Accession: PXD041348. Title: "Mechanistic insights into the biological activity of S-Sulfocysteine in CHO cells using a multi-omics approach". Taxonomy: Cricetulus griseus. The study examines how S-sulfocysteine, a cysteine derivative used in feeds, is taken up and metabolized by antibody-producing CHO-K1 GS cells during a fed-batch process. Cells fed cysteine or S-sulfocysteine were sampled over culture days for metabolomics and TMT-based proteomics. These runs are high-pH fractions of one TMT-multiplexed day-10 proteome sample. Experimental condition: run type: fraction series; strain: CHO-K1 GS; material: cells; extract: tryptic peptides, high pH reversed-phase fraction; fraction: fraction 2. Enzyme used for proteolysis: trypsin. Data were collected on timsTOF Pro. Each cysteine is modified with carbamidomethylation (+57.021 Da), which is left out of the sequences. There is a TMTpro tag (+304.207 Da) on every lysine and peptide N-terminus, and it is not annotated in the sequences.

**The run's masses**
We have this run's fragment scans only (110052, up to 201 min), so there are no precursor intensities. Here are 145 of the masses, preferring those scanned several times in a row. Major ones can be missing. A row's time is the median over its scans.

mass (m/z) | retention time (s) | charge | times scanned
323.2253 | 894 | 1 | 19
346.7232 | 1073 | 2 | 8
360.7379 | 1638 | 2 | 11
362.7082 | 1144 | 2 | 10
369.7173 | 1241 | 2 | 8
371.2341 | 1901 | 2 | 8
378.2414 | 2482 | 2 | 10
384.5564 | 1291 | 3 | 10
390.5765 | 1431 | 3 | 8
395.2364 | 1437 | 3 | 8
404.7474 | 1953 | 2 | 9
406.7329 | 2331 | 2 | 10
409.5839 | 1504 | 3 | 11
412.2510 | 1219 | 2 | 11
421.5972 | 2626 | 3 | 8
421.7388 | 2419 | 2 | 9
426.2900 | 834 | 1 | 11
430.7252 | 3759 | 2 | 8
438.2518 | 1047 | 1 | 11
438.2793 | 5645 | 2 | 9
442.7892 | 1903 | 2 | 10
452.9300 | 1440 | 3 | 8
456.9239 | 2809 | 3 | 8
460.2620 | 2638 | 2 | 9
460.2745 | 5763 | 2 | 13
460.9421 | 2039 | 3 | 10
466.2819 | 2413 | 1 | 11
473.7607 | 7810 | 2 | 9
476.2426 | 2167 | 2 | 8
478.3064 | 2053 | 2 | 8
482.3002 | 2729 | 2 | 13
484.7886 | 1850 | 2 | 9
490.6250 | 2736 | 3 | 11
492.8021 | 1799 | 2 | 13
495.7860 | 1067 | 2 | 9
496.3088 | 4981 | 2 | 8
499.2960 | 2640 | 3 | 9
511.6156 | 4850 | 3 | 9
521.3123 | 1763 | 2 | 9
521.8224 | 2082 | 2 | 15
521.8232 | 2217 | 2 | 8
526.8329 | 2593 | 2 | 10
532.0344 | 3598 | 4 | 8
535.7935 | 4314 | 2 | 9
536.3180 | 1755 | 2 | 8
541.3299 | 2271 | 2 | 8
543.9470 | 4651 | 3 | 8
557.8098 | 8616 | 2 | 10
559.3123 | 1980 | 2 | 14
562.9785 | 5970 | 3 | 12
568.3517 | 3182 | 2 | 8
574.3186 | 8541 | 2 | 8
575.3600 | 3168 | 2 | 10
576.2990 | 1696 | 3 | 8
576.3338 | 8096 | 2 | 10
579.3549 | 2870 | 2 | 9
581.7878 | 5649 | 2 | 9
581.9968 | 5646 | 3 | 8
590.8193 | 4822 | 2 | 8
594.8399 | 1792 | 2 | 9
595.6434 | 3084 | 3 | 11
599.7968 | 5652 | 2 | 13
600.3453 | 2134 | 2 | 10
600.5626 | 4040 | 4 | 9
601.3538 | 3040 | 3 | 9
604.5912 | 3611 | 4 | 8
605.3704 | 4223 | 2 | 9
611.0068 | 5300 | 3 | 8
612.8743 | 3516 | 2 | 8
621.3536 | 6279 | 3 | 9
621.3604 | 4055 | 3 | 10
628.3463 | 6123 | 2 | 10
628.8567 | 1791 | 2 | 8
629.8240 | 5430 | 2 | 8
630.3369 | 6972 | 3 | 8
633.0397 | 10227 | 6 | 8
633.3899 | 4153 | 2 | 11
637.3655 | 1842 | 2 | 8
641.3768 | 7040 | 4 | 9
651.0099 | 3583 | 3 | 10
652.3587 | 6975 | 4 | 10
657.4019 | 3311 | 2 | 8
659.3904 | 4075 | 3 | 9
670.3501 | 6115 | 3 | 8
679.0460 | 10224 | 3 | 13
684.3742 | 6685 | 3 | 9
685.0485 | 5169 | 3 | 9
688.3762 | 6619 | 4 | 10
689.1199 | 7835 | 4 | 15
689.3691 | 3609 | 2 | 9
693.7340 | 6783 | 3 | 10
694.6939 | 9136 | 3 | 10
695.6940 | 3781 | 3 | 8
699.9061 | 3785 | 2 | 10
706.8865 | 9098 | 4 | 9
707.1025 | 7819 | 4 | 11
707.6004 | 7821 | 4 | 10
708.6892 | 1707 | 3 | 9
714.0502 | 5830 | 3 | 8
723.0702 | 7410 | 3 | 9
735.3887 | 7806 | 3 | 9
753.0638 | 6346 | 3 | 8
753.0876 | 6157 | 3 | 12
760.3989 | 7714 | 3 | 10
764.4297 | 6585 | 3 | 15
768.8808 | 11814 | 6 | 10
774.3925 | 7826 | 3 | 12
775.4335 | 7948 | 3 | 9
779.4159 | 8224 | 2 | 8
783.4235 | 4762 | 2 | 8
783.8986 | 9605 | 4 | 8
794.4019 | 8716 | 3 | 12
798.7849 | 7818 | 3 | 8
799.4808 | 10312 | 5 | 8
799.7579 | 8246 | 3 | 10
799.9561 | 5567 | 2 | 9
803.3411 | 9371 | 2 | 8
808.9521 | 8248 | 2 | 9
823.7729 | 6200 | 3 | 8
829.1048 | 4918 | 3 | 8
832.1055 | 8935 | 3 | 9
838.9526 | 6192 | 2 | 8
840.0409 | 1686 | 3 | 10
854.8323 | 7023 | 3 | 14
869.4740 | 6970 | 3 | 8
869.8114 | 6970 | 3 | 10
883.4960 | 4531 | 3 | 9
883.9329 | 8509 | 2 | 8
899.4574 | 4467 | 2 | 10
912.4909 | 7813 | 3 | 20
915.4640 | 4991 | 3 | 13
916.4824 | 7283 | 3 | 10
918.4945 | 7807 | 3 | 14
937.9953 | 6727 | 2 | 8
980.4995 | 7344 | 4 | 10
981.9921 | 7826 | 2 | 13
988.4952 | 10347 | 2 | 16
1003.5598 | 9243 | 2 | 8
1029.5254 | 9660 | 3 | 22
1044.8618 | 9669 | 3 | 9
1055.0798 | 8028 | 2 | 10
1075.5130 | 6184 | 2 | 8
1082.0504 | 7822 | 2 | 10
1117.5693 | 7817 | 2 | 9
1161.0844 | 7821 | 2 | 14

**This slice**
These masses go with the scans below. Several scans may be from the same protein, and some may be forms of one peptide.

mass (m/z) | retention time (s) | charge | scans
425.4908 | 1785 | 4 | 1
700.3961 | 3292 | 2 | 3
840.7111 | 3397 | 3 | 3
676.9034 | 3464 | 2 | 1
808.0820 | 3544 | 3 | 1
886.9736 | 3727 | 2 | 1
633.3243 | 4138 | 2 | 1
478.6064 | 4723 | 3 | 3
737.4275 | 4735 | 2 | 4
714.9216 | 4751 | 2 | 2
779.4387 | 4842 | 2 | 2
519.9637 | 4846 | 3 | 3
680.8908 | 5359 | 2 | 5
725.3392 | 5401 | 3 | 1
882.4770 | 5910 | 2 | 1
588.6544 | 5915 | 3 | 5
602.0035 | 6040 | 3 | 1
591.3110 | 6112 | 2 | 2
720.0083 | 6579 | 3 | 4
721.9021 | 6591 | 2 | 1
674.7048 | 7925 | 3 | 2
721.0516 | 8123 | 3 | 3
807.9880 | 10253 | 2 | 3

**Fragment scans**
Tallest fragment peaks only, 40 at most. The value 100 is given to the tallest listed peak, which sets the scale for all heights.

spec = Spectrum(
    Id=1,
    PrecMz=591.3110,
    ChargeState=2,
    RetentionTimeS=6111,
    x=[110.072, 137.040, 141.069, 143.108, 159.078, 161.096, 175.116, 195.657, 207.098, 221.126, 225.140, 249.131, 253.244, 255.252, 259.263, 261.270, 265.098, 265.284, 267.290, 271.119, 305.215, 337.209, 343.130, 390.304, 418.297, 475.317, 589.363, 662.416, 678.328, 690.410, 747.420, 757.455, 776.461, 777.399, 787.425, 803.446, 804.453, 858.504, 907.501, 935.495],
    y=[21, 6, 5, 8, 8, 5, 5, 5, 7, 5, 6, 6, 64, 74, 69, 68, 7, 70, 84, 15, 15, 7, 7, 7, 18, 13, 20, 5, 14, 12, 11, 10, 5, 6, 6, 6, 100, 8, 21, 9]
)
Match: IGNTGGMLD (0.99)
Identified fragments: {"intact tag": 305.215, "a1": 390.304, "b1": 418.297, "b2": 475.317, "b3": 589.363, "a4": 662.416, "b4": 690.410, "a6": 776.461, "b6-17": 787.425, "b6": 804.453, "a7": 907.501, "b7": 935.495}

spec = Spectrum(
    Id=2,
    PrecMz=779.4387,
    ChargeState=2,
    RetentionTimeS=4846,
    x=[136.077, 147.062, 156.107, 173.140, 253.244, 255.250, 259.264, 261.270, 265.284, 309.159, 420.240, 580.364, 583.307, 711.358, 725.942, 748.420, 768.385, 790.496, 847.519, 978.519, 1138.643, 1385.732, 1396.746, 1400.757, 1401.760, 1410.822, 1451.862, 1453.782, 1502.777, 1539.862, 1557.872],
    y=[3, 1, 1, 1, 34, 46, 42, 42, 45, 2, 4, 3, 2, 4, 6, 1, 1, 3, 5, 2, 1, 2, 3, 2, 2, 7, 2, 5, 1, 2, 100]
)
Match: DYQGPLKE (0.90)
Identified fragments: {"Imm-Y": 136.077, "b1": 420.240, "y2": 580.364, "b2": 583.307, "b3": 711.358, "b4": 768.385, "y4": 790.496, "y5": 847.519, "b6": 978.519, "y7": 1138.643, "b7": 1410.822, "p": 1557.872}

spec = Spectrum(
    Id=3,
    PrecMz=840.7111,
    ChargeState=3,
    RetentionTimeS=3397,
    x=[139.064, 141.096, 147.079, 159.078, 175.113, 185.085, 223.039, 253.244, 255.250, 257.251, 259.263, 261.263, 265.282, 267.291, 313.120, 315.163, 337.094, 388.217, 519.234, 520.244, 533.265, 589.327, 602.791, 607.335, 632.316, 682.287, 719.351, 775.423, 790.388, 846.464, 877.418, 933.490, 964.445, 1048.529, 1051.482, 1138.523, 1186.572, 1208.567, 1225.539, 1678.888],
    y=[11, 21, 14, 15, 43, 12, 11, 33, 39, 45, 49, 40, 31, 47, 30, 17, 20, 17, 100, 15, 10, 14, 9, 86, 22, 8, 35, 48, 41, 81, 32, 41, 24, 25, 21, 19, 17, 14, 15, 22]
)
Match: SQSPAASDCSSSSSSASLPSCR (0.99)
Identified fragments: {"internal AS": 159.078, "y4": 519.234, "b3-18": 589.327, "b3": 607.335, "y5": 632.316, "y6": 719.351, "b5": 775.423, "y7": 790.388, "b6": 846.464, "y8": 877.418, "b7": 933.490, "y9": 964.445, "b8": 1048.529, "y10": 1051.482, "y11": 1138.523, "b9": 1208.567, "y12": 1225.539}

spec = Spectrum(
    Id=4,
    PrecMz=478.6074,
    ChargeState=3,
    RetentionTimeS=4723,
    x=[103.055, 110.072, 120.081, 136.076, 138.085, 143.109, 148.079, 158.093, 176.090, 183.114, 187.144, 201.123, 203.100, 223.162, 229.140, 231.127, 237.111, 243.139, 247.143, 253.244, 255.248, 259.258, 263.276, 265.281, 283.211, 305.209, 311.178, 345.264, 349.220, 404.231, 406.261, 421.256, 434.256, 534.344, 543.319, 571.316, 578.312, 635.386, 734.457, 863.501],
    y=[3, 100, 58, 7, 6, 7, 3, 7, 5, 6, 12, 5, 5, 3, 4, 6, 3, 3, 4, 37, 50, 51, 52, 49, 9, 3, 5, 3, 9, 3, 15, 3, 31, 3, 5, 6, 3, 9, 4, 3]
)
Match: EHEVTIFVR (0.99)
Identified fragments: {"Imm-H": 110.072, "Imm-F": 120.081, "y1-17": 158.093, "internal VT-18": 183.114, "internal VT": 201.123, "internal FV": 247.143, "y3-17": 404.231, "a1": 406.261, "y3": 421.256, "b1": 434.256, "y4": 534.344, "a2": 543.319, "b2": 571.316, "y5": 635.386, "y6": 734.457, "y7": 863.501}

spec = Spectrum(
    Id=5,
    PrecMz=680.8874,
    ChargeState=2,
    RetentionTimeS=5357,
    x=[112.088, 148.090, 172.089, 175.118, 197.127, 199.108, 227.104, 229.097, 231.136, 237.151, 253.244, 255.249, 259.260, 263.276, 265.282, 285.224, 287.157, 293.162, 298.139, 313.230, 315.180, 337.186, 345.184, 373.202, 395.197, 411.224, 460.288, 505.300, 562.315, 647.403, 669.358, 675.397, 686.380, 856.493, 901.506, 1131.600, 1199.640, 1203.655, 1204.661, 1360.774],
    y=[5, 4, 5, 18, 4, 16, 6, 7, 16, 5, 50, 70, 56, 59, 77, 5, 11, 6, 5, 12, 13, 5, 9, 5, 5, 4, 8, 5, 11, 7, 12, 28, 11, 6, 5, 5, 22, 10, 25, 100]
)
Match: AEGIPEALTR (0.65)
Identified fragments: {"Imm-R-17": 112.088, "y1": 175.118, "y4": 460.288, "b2": 505.300, "b3": 562.315, "a4": 647.403, "y6-17": 669.358, "b4": 675.397, "y6": 686.380, "y8": 856.493, "b6": 901.506, "p": 1360.774}

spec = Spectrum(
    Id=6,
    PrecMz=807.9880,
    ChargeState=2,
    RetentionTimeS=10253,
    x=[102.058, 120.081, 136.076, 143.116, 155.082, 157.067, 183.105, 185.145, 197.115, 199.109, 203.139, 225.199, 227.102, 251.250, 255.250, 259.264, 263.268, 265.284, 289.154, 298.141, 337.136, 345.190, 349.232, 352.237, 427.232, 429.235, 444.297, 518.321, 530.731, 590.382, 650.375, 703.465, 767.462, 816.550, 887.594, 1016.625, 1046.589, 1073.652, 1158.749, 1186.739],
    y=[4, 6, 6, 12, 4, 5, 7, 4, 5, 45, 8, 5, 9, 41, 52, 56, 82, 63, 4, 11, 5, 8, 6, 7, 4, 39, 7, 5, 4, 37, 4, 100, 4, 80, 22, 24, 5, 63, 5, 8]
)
Match: TIAIIAEGIPEAL (0.99)
Identified fragments: {"internal PE-28": 199.109, "y2": 203.139, "internal PE": 227.102, "internal PEA": 298.141, "y4": 429.235, "b3": 590.382, "b4": 703.465, "b5": 816.550, "b6": 887.594, "b7": 1016.625, "b8": 1073.652, "a9": 1158.749, "b9": 1186.739}

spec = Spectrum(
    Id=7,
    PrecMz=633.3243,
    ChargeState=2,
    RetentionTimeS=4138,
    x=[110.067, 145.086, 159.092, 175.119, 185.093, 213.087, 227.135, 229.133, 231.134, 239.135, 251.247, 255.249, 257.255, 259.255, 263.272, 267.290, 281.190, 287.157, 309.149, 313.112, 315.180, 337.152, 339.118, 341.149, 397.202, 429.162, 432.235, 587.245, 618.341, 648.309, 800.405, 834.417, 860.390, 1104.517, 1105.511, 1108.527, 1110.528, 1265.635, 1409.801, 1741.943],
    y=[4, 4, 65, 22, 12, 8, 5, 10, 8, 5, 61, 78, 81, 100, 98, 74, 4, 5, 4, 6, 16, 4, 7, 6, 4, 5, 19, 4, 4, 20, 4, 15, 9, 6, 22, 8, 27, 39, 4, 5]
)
Match: TPDTDWAR (0.55)
Identified fragments: {"Imm-W": 159.092, "y1": 175.119, "y3": 432.235, "b3": 618.341, "y5": 648.309, "b5": 834.417, "y7": 860.390}

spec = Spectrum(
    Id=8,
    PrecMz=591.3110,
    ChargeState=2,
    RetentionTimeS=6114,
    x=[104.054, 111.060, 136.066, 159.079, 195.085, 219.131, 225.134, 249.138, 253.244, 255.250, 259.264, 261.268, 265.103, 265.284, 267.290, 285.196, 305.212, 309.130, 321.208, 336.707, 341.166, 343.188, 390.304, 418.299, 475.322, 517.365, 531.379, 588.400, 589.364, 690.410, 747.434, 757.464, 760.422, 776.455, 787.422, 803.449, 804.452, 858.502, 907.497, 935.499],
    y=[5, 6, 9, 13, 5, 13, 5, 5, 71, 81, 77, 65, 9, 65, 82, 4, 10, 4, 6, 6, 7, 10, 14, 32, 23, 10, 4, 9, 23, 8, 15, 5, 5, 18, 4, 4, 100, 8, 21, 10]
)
The same precursor as scan 1 and at about the same time. The peaks in common include scan 1's b1, b2, b3, b4, b6 and b7.
Match: IGNTGGMLD (0.99)
Identified fragments: {"Imm-M": 104.054, "a1": 390.304, "b1": 418.299, "b2": 475.322, "b3": 589.364, "b4": 690.410, "b5": 747.434, "a6": 776.455, "b6-17": 787.422, "b6": 804.452, "a7": 907.497, "b7": 935.499}

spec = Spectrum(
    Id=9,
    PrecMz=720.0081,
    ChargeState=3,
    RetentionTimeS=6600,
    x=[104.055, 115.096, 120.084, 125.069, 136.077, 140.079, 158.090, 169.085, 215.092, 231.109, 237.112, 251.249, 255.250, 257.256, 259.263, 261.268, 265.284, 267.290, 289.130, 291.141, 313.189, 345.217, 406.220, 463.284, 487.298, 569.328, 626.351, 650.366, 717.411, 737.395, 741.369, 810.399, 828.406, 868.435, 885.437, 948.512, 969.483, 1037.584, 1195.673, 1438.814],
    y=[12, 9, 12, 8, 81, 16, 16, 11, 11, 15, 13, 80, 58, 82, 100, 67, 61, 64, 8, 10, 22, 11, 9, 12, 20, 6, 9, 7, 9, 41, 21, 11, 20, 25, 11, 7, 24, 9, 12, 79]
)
Match: SAYDSTMETMSYAQIR (0.99)
Identified fragments: {"Imm-M": 104.055, "Imm-Y": 136.077, "y1-17": 158.090, "internal AQI": 313.189, "b2": 463.284, "y4": 487.298, "b3": 626.351, "y5": 650.366, "y6": 737.395, "b4": 741.369, "b5-18": 810.399, "b5": 828.406, "y7": 868.435, "y8": 969.483}

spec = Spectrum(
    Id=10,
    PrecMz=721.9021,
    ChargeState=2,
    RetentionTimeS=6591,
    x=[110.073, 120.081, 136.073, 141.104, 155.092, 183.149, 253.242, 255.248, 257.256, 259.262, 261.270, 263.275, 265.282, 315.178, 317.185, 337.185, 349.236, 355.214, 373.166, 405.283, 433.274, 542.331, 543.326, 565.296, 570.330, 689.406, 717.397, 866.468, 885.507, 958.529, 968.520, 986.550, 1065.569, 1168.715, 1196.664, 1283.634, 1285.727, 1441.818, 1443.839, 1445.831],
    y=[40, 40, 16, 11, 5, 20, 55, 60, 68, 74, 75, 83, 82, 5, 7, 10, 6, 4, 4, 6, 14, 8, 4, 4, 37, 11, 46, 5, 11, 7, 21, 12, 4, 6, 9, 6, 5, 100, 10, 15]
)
Match: QHFPATPLLD (0.99)
Identified fragments: {"Imm-H": 110.073, "Imm-F": 120.081, "a1": 405.283, "b1": 433.274, "a2": 542.331, "b2": 570.330, "a3": 689.406, "b3": 717.397, "b5": 885.507, "b6-18": 968.520, "b6": 986.550, "b7-18": 1065.569, "b8": 1196.664}

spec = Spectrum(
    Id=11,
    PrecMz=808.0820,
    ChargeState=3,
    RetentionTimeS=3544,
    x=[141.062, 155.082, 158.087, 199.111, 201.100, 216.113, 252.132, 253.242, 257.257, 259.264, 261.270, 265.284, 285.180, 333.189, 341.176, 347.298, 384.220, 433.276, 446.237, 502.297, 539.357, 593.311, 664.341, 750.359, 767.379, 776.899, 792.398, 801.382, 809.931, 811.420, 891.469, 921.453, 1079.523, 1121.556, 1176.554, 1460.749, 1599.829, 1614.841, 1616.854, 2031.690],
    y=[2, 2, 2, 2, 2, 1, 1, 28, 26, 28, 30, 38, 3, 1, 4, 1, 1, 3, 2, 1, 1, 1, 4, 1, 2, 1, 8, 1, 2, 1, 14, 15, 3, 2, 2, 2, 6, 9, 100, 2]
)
Match: QCAQVPTAAAAQPSAAHGPER (0.90)
Identified fragments: {"b1": 433.276, "b2": 593.311, "b3": 664.341, "b4": 792.398, "b5": 891.469, "y9": 921.453}

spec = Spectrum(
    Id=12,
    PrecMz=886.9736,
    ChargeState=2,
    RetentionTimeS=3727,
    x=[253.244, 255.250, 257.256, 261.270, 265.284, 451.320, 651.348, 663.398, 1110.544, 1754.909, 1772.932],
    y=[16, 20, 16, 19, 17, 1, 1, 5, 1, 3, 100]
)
Match: GGMTETTQPDK (0.90)
Identified fragments: {"y1": 451.320, "b4": 651.348, "y3": 663.398, "b8": 1110.544, "p": 1772.932}

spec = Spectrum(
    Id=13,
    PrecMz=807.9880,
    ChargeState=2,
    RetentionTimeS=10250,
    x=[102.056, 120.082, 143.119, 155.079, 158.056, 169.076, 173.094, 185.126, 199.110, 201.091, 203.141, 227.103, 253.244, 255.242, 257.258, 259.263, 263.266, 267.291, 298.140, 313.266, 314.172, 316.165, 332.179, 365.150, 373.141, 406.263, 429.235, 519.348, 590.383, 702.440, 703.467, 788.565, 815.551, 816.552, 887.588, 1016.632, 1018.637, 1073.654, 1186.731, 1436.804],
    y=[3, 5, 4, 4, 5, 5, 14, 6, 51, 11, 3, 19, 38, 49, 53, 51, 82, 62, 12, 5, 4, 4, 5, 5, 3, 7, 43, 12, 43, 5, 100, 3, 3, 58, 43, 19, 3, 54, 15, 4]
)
The same precursor as scan 6 and at about the same time. Recurring here: scan 6's b4, b5, b6, b7, b8, b9, y2 and y4.
Match: TIAIIAEGIPEAL (0.99)
Identified fragments: {"Imm-E": 102.056, "internal PE-28": 199.110, "y2": 203.141, "internal PE": 227.103, "internal PEA": 298.140, "y3-18": 314.172, "y3": 332.179, "b1": 406.263, "y4": 429.235, "b2": 519.348, "b3": 590.383, "b4": 703.467, "b5": 816.552, "b6": 887.588, "b7": 1016.632, "b8": 1073.654, "b9": 1186.731}

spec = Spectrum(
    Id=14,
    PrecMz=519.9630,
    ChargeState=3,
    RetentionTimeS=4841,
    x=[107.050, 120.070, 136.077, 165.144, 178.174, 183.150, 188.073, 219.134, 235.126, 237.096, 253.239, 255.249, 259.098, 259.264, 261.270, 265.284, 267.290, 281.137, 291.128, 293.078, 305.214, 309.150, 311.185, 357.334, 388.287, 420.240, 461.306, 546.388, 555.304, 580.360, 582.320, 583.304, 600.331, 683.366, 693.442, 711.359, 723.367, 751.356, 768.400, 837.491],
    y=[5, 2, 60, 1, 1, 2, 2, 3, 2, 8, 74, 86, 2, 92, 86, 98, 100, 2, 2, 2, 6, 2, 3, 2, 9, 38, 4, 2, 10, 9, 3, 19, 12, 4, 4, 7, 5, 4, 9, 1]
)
Same neutral mass as scan 2, in a different charge state and at about the same time. The peaks in common include that scan's b1, b2, b3 and y2.
Match: DYQGPLKE (0.80)
Identified fragments: {"Imm-Y": 136.077, "intact tag": 305.214, "b1": 420.240, "a2": 555.304, "y2": 580.360, "b2": 583.304, "a3": 683.366, "y3": 693.442, "b3": 711.359, "b4-17": 751.356}

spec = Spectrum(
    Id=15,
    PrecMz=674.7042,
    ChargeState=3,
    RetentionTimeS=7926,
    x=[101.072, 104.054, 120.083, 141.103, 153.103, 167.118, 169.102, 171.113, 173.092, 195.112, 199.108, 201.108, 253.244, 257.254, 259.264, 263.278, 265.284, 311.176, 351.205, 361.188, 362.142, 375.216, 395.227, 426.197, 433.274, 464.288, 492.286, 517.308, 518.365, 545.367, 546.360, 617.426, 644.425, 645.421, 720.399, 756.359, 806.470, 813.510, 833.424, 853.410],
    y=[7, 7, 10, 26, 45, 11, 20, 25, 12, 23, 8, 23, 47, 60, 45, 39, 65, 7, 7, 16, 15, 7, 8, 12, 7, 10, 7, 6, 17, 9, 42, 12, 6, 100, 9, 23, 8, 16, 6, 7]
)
Match: GAIVPAQEVPPPTVPMD (0.75)
Identified fragments: {"Imm-Q": 101.072, "Imm-M": 104.054, "y3": 362.142, "internal PPTV": 395.227, "internal PAQE": 426.197, "b2": 433.274, "a3": 518.365, "b3": 546.360, "a4": 617.426, "b4": 645.421, "y7": 756.359, "b6": 813.510, "y8": 853.410}

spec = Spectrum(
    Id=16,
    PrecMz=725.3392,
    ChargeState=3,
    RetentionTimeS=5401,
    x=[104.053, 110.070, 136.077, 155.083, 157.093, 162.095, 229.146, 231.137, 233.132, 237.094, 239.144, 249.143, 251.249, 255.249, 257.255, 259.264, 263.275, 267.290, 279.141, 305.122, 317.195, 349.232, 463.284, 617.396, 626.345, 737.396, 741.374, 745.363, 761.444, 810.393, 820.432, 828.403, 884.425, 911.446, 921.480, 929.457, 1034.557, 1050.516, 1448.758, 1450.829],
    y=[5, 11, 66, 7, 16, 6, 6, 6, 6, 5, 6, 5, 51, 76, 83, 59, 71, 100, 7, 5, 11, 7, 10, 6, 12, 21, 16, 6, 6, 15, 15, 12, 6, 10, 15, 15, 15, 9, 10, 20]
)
Against scan 9, the neutral mass is about 15.99 Da heavier. The peaks in common include that scan's b2, b3, b4, b5 and y6. Moved by the same mass: scan 9's y7 to 884.425.
Match: SAYDSTMETM(+15.99)SYAQIR (0.85)
Identified fragments: {"Imm-M": 104.053, "Imm-Y": 136.077, "b2": 463.284, "b3": 626.345, "y6": 737.396, "b4": 741.374, "b5-18": 810.393, "y7-64": 820.432, "b5": 828.403, "y7": 884.425, "b6-18": 911.446, "y8-64": 921.480, "b6": 929.457, "y9-64": 1050.516}

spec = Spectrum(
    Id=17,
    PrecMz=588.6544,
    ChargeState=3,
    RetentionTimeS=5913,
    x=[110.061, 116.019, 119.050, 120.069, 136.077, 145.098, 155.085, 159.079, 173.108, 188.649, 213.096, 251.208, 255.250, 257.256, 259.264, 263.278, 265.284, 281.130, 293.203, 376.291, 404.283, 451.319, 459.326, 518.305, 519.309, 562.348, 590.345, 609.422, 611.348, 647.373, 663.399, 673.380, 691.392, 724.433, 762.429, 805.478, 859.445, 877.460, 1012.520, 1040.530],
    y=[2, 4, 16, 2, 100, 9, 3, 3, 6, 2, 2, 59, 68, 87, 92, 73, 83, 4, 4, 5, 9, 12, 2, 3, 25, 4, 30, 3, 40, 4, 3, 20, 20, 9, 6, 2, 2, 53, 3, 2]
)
Match: VDATADYICK (0.99)
Identified fragments: {"Imm-Y": 136.077, "a1": 376.291, "b1": 404.283, "y1": 451.319, "b2": 519.309, "a3": 562.348, "b3": 590.345, "y2": 611.348, "a4": 663.399, "b4-18": 673.380, "b4": 691.392, "y3": 724.433, "b5": 762.429, "b6-18": 859.445, "b6": 877.460}

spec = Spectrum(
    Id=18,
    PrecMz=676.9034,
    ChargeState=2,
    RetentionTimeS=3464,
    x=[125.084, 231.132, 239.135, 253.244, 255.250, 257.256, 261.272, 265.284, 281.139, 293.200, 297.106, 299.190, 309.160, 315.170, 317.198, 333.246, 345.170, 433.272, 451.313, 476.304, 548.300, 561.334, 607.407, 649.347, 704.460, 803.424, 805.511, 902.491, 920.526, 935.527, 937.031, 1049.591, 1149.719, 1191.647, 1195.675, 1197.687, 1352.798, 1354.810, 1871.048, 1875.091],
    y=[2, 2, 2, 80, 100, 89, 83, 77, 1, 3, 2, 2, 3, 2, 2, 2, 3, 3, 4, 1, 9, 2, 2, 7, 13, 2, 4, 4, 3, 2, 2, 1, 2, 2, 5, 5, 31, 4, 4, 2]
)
Match: QDTPGVK (0.90)
Identified fragments: {"b1": 433.272, "y1": 451.313, "b2": 548.300, "y3": 607.407, "b3": 649.347, "y4": 704.460, "b5": 803.424, "y5": 805.511, "b6": 902.491, "y6": 920.526, "p": 1352.798}

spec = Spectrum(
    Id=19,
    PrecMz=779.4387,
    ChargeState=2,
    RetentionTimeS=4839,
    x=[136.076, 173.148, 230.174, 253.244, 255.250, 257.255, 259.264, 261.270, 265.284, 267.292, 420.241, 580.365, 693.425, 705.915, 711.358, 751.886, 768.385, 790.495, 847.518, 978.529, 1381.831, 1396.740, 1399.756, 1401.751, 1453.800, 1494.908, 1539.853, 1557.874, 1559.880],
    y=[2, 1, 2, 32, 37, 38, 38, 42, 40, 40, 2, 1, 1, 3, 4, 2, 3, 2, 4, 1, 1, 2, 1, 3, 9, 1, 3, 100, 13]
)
Same precursor as scan 2 and at about the same time. The peaks in common include scan 2's b1, b3, b4, b6, y2, y4 and y5.
Match: DYQGPLKE (0.85)
Identified fragments: {"Imm-Y": 136.076, "b1": 420.241, "y2": 580.365, "b7^2": 705.915, "b3": 711.358, "b4": 768.385, "y4": 790.495, "y5": 847.518, "b6": 978.529, "p": 1557.874}

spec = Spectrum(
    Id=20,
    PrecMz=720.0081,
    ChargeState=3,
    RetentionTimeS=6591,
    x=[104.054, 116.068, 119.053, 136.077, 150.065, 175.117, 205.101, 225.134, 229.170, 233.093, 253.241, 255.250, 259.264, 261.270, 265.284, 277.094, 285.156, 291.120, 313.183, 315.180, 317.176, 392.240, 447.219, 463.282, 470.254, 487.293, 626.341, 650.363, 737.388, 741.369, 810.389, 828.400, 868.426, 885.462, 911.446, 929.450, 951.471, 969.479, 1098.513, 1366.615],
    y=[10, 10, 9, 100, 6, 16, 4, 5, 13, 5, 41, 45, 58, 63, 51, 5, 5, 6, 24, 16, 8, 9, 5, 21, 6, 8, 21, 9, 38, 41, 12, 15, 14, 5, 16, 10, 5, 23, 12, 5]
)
Same precursor as scan 9 and at about the same time. Recurring here: scan 9's b3, b4, b5, y4, y5, y6, y7 and y8.
Match: SAYDSTMETMSYAQIR (0.99)
Identified fragments: {"Imm-M": 104.054, "Imm-Y": 136.077, "y1": 175.117, "internal TM-28": 205.101, "internal TM": 233.093, "internal AQI": 313.183, "b1": 392.240, "b2": 463.282, "y4": 487.293, "b3": 626.341, "y5": 650.363, "y6": 737.388, "b4": 741.369, "b5-18": 810.389, "b5": 828.400, "y7": 868.426, "b6-18": 911.446, "b6": 929.450, "y8-18": 951.471, "y8": 969.479, "y9": 1098.513}

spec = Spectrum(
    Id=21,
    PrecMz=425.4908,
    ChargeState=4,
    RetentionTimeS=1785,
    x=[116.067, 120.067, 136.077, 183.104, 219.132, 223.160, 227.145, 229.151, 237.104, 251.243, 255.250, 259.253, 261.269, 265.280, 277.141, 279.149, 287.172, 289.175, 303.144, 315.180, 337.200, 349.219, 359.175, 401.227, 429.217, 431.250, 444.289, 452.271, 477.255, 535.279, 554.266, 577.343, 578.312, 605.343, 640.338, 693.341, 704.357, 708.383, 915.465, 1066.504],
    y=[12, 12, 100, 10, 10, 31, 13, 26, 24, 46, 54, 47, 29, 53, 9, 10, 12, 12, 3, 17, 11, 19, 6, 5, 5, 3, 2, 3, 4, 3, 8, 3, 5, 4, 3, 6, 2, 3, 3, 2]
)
Match: no peptide assigned

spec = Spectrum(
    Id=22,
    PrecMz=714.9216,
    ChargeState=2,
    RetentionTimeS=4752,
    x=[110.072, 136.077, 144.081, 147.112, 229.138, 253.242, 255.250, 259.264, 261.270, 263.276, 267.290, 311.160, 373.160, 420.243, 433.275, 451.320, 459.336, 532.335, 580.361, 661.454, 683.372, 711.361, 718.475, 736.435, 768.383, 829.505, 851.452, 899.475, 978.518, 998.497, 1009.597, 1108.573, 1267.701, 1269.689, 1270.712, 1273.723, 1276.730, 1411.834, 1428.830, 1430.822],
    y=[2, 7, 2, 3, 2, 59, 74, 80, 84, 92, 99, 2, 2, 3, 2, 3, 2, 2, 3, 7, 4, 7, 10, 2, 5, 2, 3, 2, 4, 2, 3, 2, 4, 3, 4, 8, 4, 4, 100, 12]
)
Compared with scan 2, this peptide measures about 129.03 Da lighter. Shared peaks include scan 2's b1, b3, b4 and b6. Moved by the same mass: that scan's y2 to 451.320 (y1 here), y4 to 661.454 (y3 here), y5 to 718.475 (y4 here), y7 to 1009.597 (y6 here).
Match: DYQGPLK (0.90)
Identified fragments: {"Imm-Y": 136.077, "b1": 420.243, "y1": 451.320, "y3": 661.454, "a3": 683.372, "b3": 711.361, "y4": 718.475, "b4": 768.383, "y5-17": 829.505, "b6": 978.518, "y6": 1009.597, "p": 1428.830}

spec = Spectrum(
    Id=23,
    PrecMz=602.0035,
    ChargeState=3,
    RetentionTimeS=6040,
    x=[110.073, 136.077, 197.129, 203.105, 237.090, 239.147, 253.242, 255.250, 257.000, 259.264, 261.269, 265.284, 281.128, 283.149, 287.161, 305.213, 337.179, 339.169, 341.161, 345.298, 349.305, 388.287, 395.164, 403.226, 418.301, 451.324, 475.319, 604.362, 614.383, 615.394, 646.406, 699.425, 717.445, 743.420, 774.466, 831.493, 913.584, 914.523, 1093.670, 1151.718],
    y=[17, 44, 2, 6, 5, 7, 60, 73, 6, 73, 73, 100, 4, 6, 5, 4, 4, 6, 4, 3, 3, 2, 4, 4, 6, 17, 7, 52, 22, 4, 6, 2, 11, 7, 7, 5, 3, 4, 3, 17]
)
Match: LGEIGGTEEYK (0.99)
Identified fragments: {"Imm-Y": 136.077, "intact tag": 305.213, "b1": 418.301, "y1": 451.324, "b2": 475.319, "b3": 604.362, "y2": 614.383, "b4": 717.445, "y3": 743.420, "b5": 774.466, "b6": 831.493, "b7-18": 914.523}

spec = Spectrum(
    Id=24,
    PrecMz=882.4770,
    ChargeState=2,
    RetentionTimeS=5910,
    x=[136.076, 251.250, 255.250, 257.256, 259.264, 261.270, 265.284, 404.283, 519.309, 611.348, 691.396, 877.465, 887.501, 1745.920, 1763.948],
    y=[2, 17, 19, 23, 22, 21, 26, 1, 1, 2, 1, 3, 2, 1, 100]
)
The same neutral mass as scan 17, at another charge and at about the same time. Shared peaks include that scan's b1, b2, b4, b6 and y2.
Match: VDATADYICK (0.90)
Identified fragments: {"Imm-Y": 136.076, "b1": 404.283, "b2": 519.309, "y2": 611.348, "b4": 691.396, "b6": 877.465, "y4": 887.501, "p": 1763.948}

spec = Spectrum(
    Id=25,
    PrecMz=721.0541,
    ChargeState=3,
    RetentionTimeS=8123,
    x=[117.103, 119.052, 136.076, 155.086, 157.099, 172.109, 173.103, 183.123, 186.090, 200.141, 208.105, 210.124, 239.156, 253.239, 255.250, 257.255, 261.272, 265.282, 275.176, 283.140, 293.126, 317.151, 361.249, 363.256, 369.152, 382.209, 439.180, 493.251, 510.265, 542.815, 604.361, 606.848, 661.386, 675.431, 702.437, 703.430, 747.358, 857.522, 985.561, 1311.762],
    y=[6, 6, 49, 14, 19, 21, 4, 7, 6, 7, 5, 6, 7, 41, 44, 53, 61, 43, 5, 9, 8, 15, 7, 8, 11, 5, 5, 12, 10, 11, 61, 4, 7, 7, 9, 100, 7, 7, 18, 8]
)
Match: AIDVPGQVQVYELQPSN (0.75)
Identified fragments: {"Imm-Y": 136.076, "internal PGQ": 283.140, "y3": 317.151, "internal VPGQ": 382.209, "internal PGQVQ": 510.265, "b3": 604.361, "b4": 703.430, "b6": 857.522, "b7": 985.561, "b10": 1311.762}

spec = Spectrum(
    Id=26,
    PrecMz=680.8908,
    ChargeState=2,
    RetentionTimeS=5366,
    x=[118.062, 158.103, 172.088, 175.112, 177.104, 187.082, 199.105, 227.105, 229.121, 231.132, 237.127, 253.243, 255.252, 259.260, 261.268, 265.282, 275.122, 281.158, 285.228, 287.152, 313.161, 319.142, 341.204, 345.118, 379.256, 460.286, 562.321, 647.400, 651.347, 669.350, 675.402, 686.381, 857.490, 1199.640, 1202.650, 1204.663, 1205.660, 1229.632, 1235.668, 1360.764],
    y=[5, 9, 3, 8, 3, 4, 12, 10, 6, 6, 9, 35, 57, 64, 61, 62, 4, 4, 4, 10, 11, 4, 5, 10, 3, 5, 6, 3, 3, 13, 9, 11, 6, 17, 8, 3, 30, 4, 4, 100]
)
Match: AEGIPEALTR (0.40)
Identified fragments: {"y4": 460.286, "b3": 562.321, "a4": 647.400, "y6-17": 669.350, "b4": 675.402, "y6": 686.381}

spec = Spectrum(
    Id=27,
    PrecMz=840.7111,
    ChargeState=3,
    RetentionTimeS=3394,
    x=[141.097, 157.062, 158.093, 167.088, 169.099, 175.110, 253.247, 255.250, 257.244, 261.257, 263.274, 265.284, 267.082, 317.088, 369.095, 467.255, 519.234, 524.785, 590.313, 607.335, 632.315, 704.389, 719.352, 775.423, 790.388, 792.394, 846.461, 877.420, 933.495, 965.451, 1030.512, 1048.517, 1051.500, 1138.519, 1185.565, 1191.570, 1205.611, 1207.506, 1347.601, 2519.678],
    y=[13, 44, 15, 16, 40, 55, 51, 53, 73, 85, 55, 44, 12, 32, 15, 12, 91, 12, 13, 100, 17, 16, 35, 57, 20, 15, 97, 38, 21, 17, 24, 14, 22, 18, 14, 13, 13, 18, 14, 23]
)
The same precursor as scan 3 and at about the same time. Shared peaks include that scan's b7, b8, y4, y5, y6, y7, y8 and y11.
Match: SQSPAASDCSSSSSSASLPSCR (0.99)
Identified fragments: {"y1-17": 158.093, "y4": 519.234, "b3-17": 590.313, "b3": 607.335, "y5": 632.315, "b4": 704.389, "y6": 719.352, "b5": 775.423, "y7": 790.388, "b6": 846.461, "y8": 877.420, "b7": 933.495, "b8-18": 1030.512, "b8": 1048.517, "y11": 1138.519}

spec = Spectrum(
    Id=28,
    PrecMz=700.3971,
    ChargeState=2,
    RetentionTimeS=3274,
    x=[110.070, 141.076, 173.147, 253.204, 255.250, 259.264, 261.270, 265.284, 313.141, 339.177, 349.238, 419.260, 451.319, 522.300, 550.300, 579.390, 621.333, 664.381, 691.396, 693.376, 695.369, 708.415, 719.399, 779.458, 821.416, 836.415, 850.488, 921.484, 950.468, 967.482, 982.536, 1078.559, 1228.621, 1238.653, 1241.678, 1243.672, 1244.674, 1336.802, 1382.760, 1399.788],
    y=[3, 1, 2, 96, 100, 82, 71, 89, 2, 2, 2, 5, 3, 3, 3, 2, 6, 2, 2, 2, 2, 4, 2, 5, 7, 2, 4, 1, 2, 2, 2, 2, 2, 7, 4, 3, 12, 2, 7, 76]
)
Match: NMAAEQK (0.90)
Identified fragments: {"b1": 419.260, "y1": 451.319, "a2": 522.300, "b2": 550.300, "y2": 579.390, "b3": 621.333, "p-18^2": 691.396, "y3": 708.415, "y4": 779.458, "b5": 821.416, "y5": 850.488, "p": 1399.788}

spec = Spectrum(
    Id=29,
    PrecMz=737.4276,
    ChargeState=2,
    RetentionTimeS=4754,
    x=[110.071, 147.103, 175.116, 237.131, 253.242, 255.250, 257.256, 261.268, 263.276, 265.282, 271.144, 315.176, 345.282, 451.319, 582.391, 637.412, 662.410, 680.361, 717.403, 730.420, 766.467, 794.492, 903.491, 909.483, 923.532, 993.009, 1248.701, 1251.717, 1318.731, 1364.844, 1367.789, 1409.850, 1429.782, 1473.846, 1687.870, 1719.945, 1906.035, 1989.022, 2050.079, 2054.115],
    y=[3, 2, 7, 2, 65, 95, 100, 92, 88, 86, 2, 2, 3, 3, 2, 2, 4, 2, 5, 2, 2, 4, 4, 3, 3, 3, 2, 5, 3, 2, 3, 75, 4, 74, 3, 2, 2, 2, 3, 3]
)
Match: unidentified

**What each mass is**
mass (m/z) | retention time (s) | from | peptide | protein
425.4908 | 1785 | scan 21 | no label | -
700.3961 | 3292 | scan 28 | NMAAEQK | Bag3
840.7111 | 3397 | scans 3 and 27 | SQSPAASDCSSSSSSASLPSCR | Bag3
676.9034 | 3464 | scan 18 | QDTPGVK | Acly
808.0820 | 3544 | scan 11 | QCAQVPTAAAAQPSAAHGPER | Bag3
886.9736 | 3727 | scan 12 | GGMTETTQPDK | Bag3
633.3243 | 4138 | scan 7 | TPDTDWAR (uncertain) | Acly, if the peptide is right
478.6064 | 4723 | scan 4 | EHEVTIFVR | Acly
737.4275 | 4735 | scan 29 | no label | -
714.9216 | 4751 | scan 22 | DYQGPLK | Acly
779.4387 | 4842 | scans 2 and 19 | DYQGPLKE | Acly
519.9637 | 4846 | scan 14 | DYQGPLKE (uncertain) | Acly, if the peptide is right
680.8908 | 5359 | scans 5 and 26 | AEGIPEALTR (uncertain) | Acly, if the peptide is right
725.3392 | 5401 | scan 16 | SAYDSTMETM(+15.99)SYAQIR | Acly
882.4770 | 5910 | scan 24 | VDATADYICK | Acly
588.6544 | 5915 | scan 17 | VDATADYICK | Acly
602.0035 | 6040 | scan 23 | LGEIGGTEEYK | Acly
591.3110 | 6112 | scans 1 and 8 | IGNTGGMLD | Acly
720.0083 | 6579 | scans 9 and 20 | SAYDSTMETMSYAQIR | Acly
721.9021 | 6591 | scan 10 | QHFPATPLLD | Acly
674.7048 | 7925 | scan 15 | GAIVPAQEVPPPTVPMD (uncertain) | Acly, if the peptide is right
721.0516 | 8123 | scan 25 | AIDVPGQVQVYELQPSN (uncertain) | Bag3, if the peptide is right
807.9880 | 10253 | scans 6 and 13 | TIAIIAEGIPEAL | Acly

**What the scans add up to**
- Scans 1, 2, 4, 6, 8, 9, 10, 13, 16, 17, 18, 19, 20, 22, 23 and 24: 10 peptides of ATP-citrate synthase (Acly, A0A9J7GE25). These scans cover residues 221-230, 363-378, 577-605, 636-644, 705-711, 716-726 and 996-1005 of its 1101 residues. Scans 5, 7, 14, 15 and 26 may belong here too.
- Scans 3, 11, 12, 27 and 28: 4 peptides of BAG family molecular chaperone regulator 3 (Bag3, G3ICC2). These scans cover residues 142-195 and 387-393 of its 571 residues. Scan 25 may belong here too.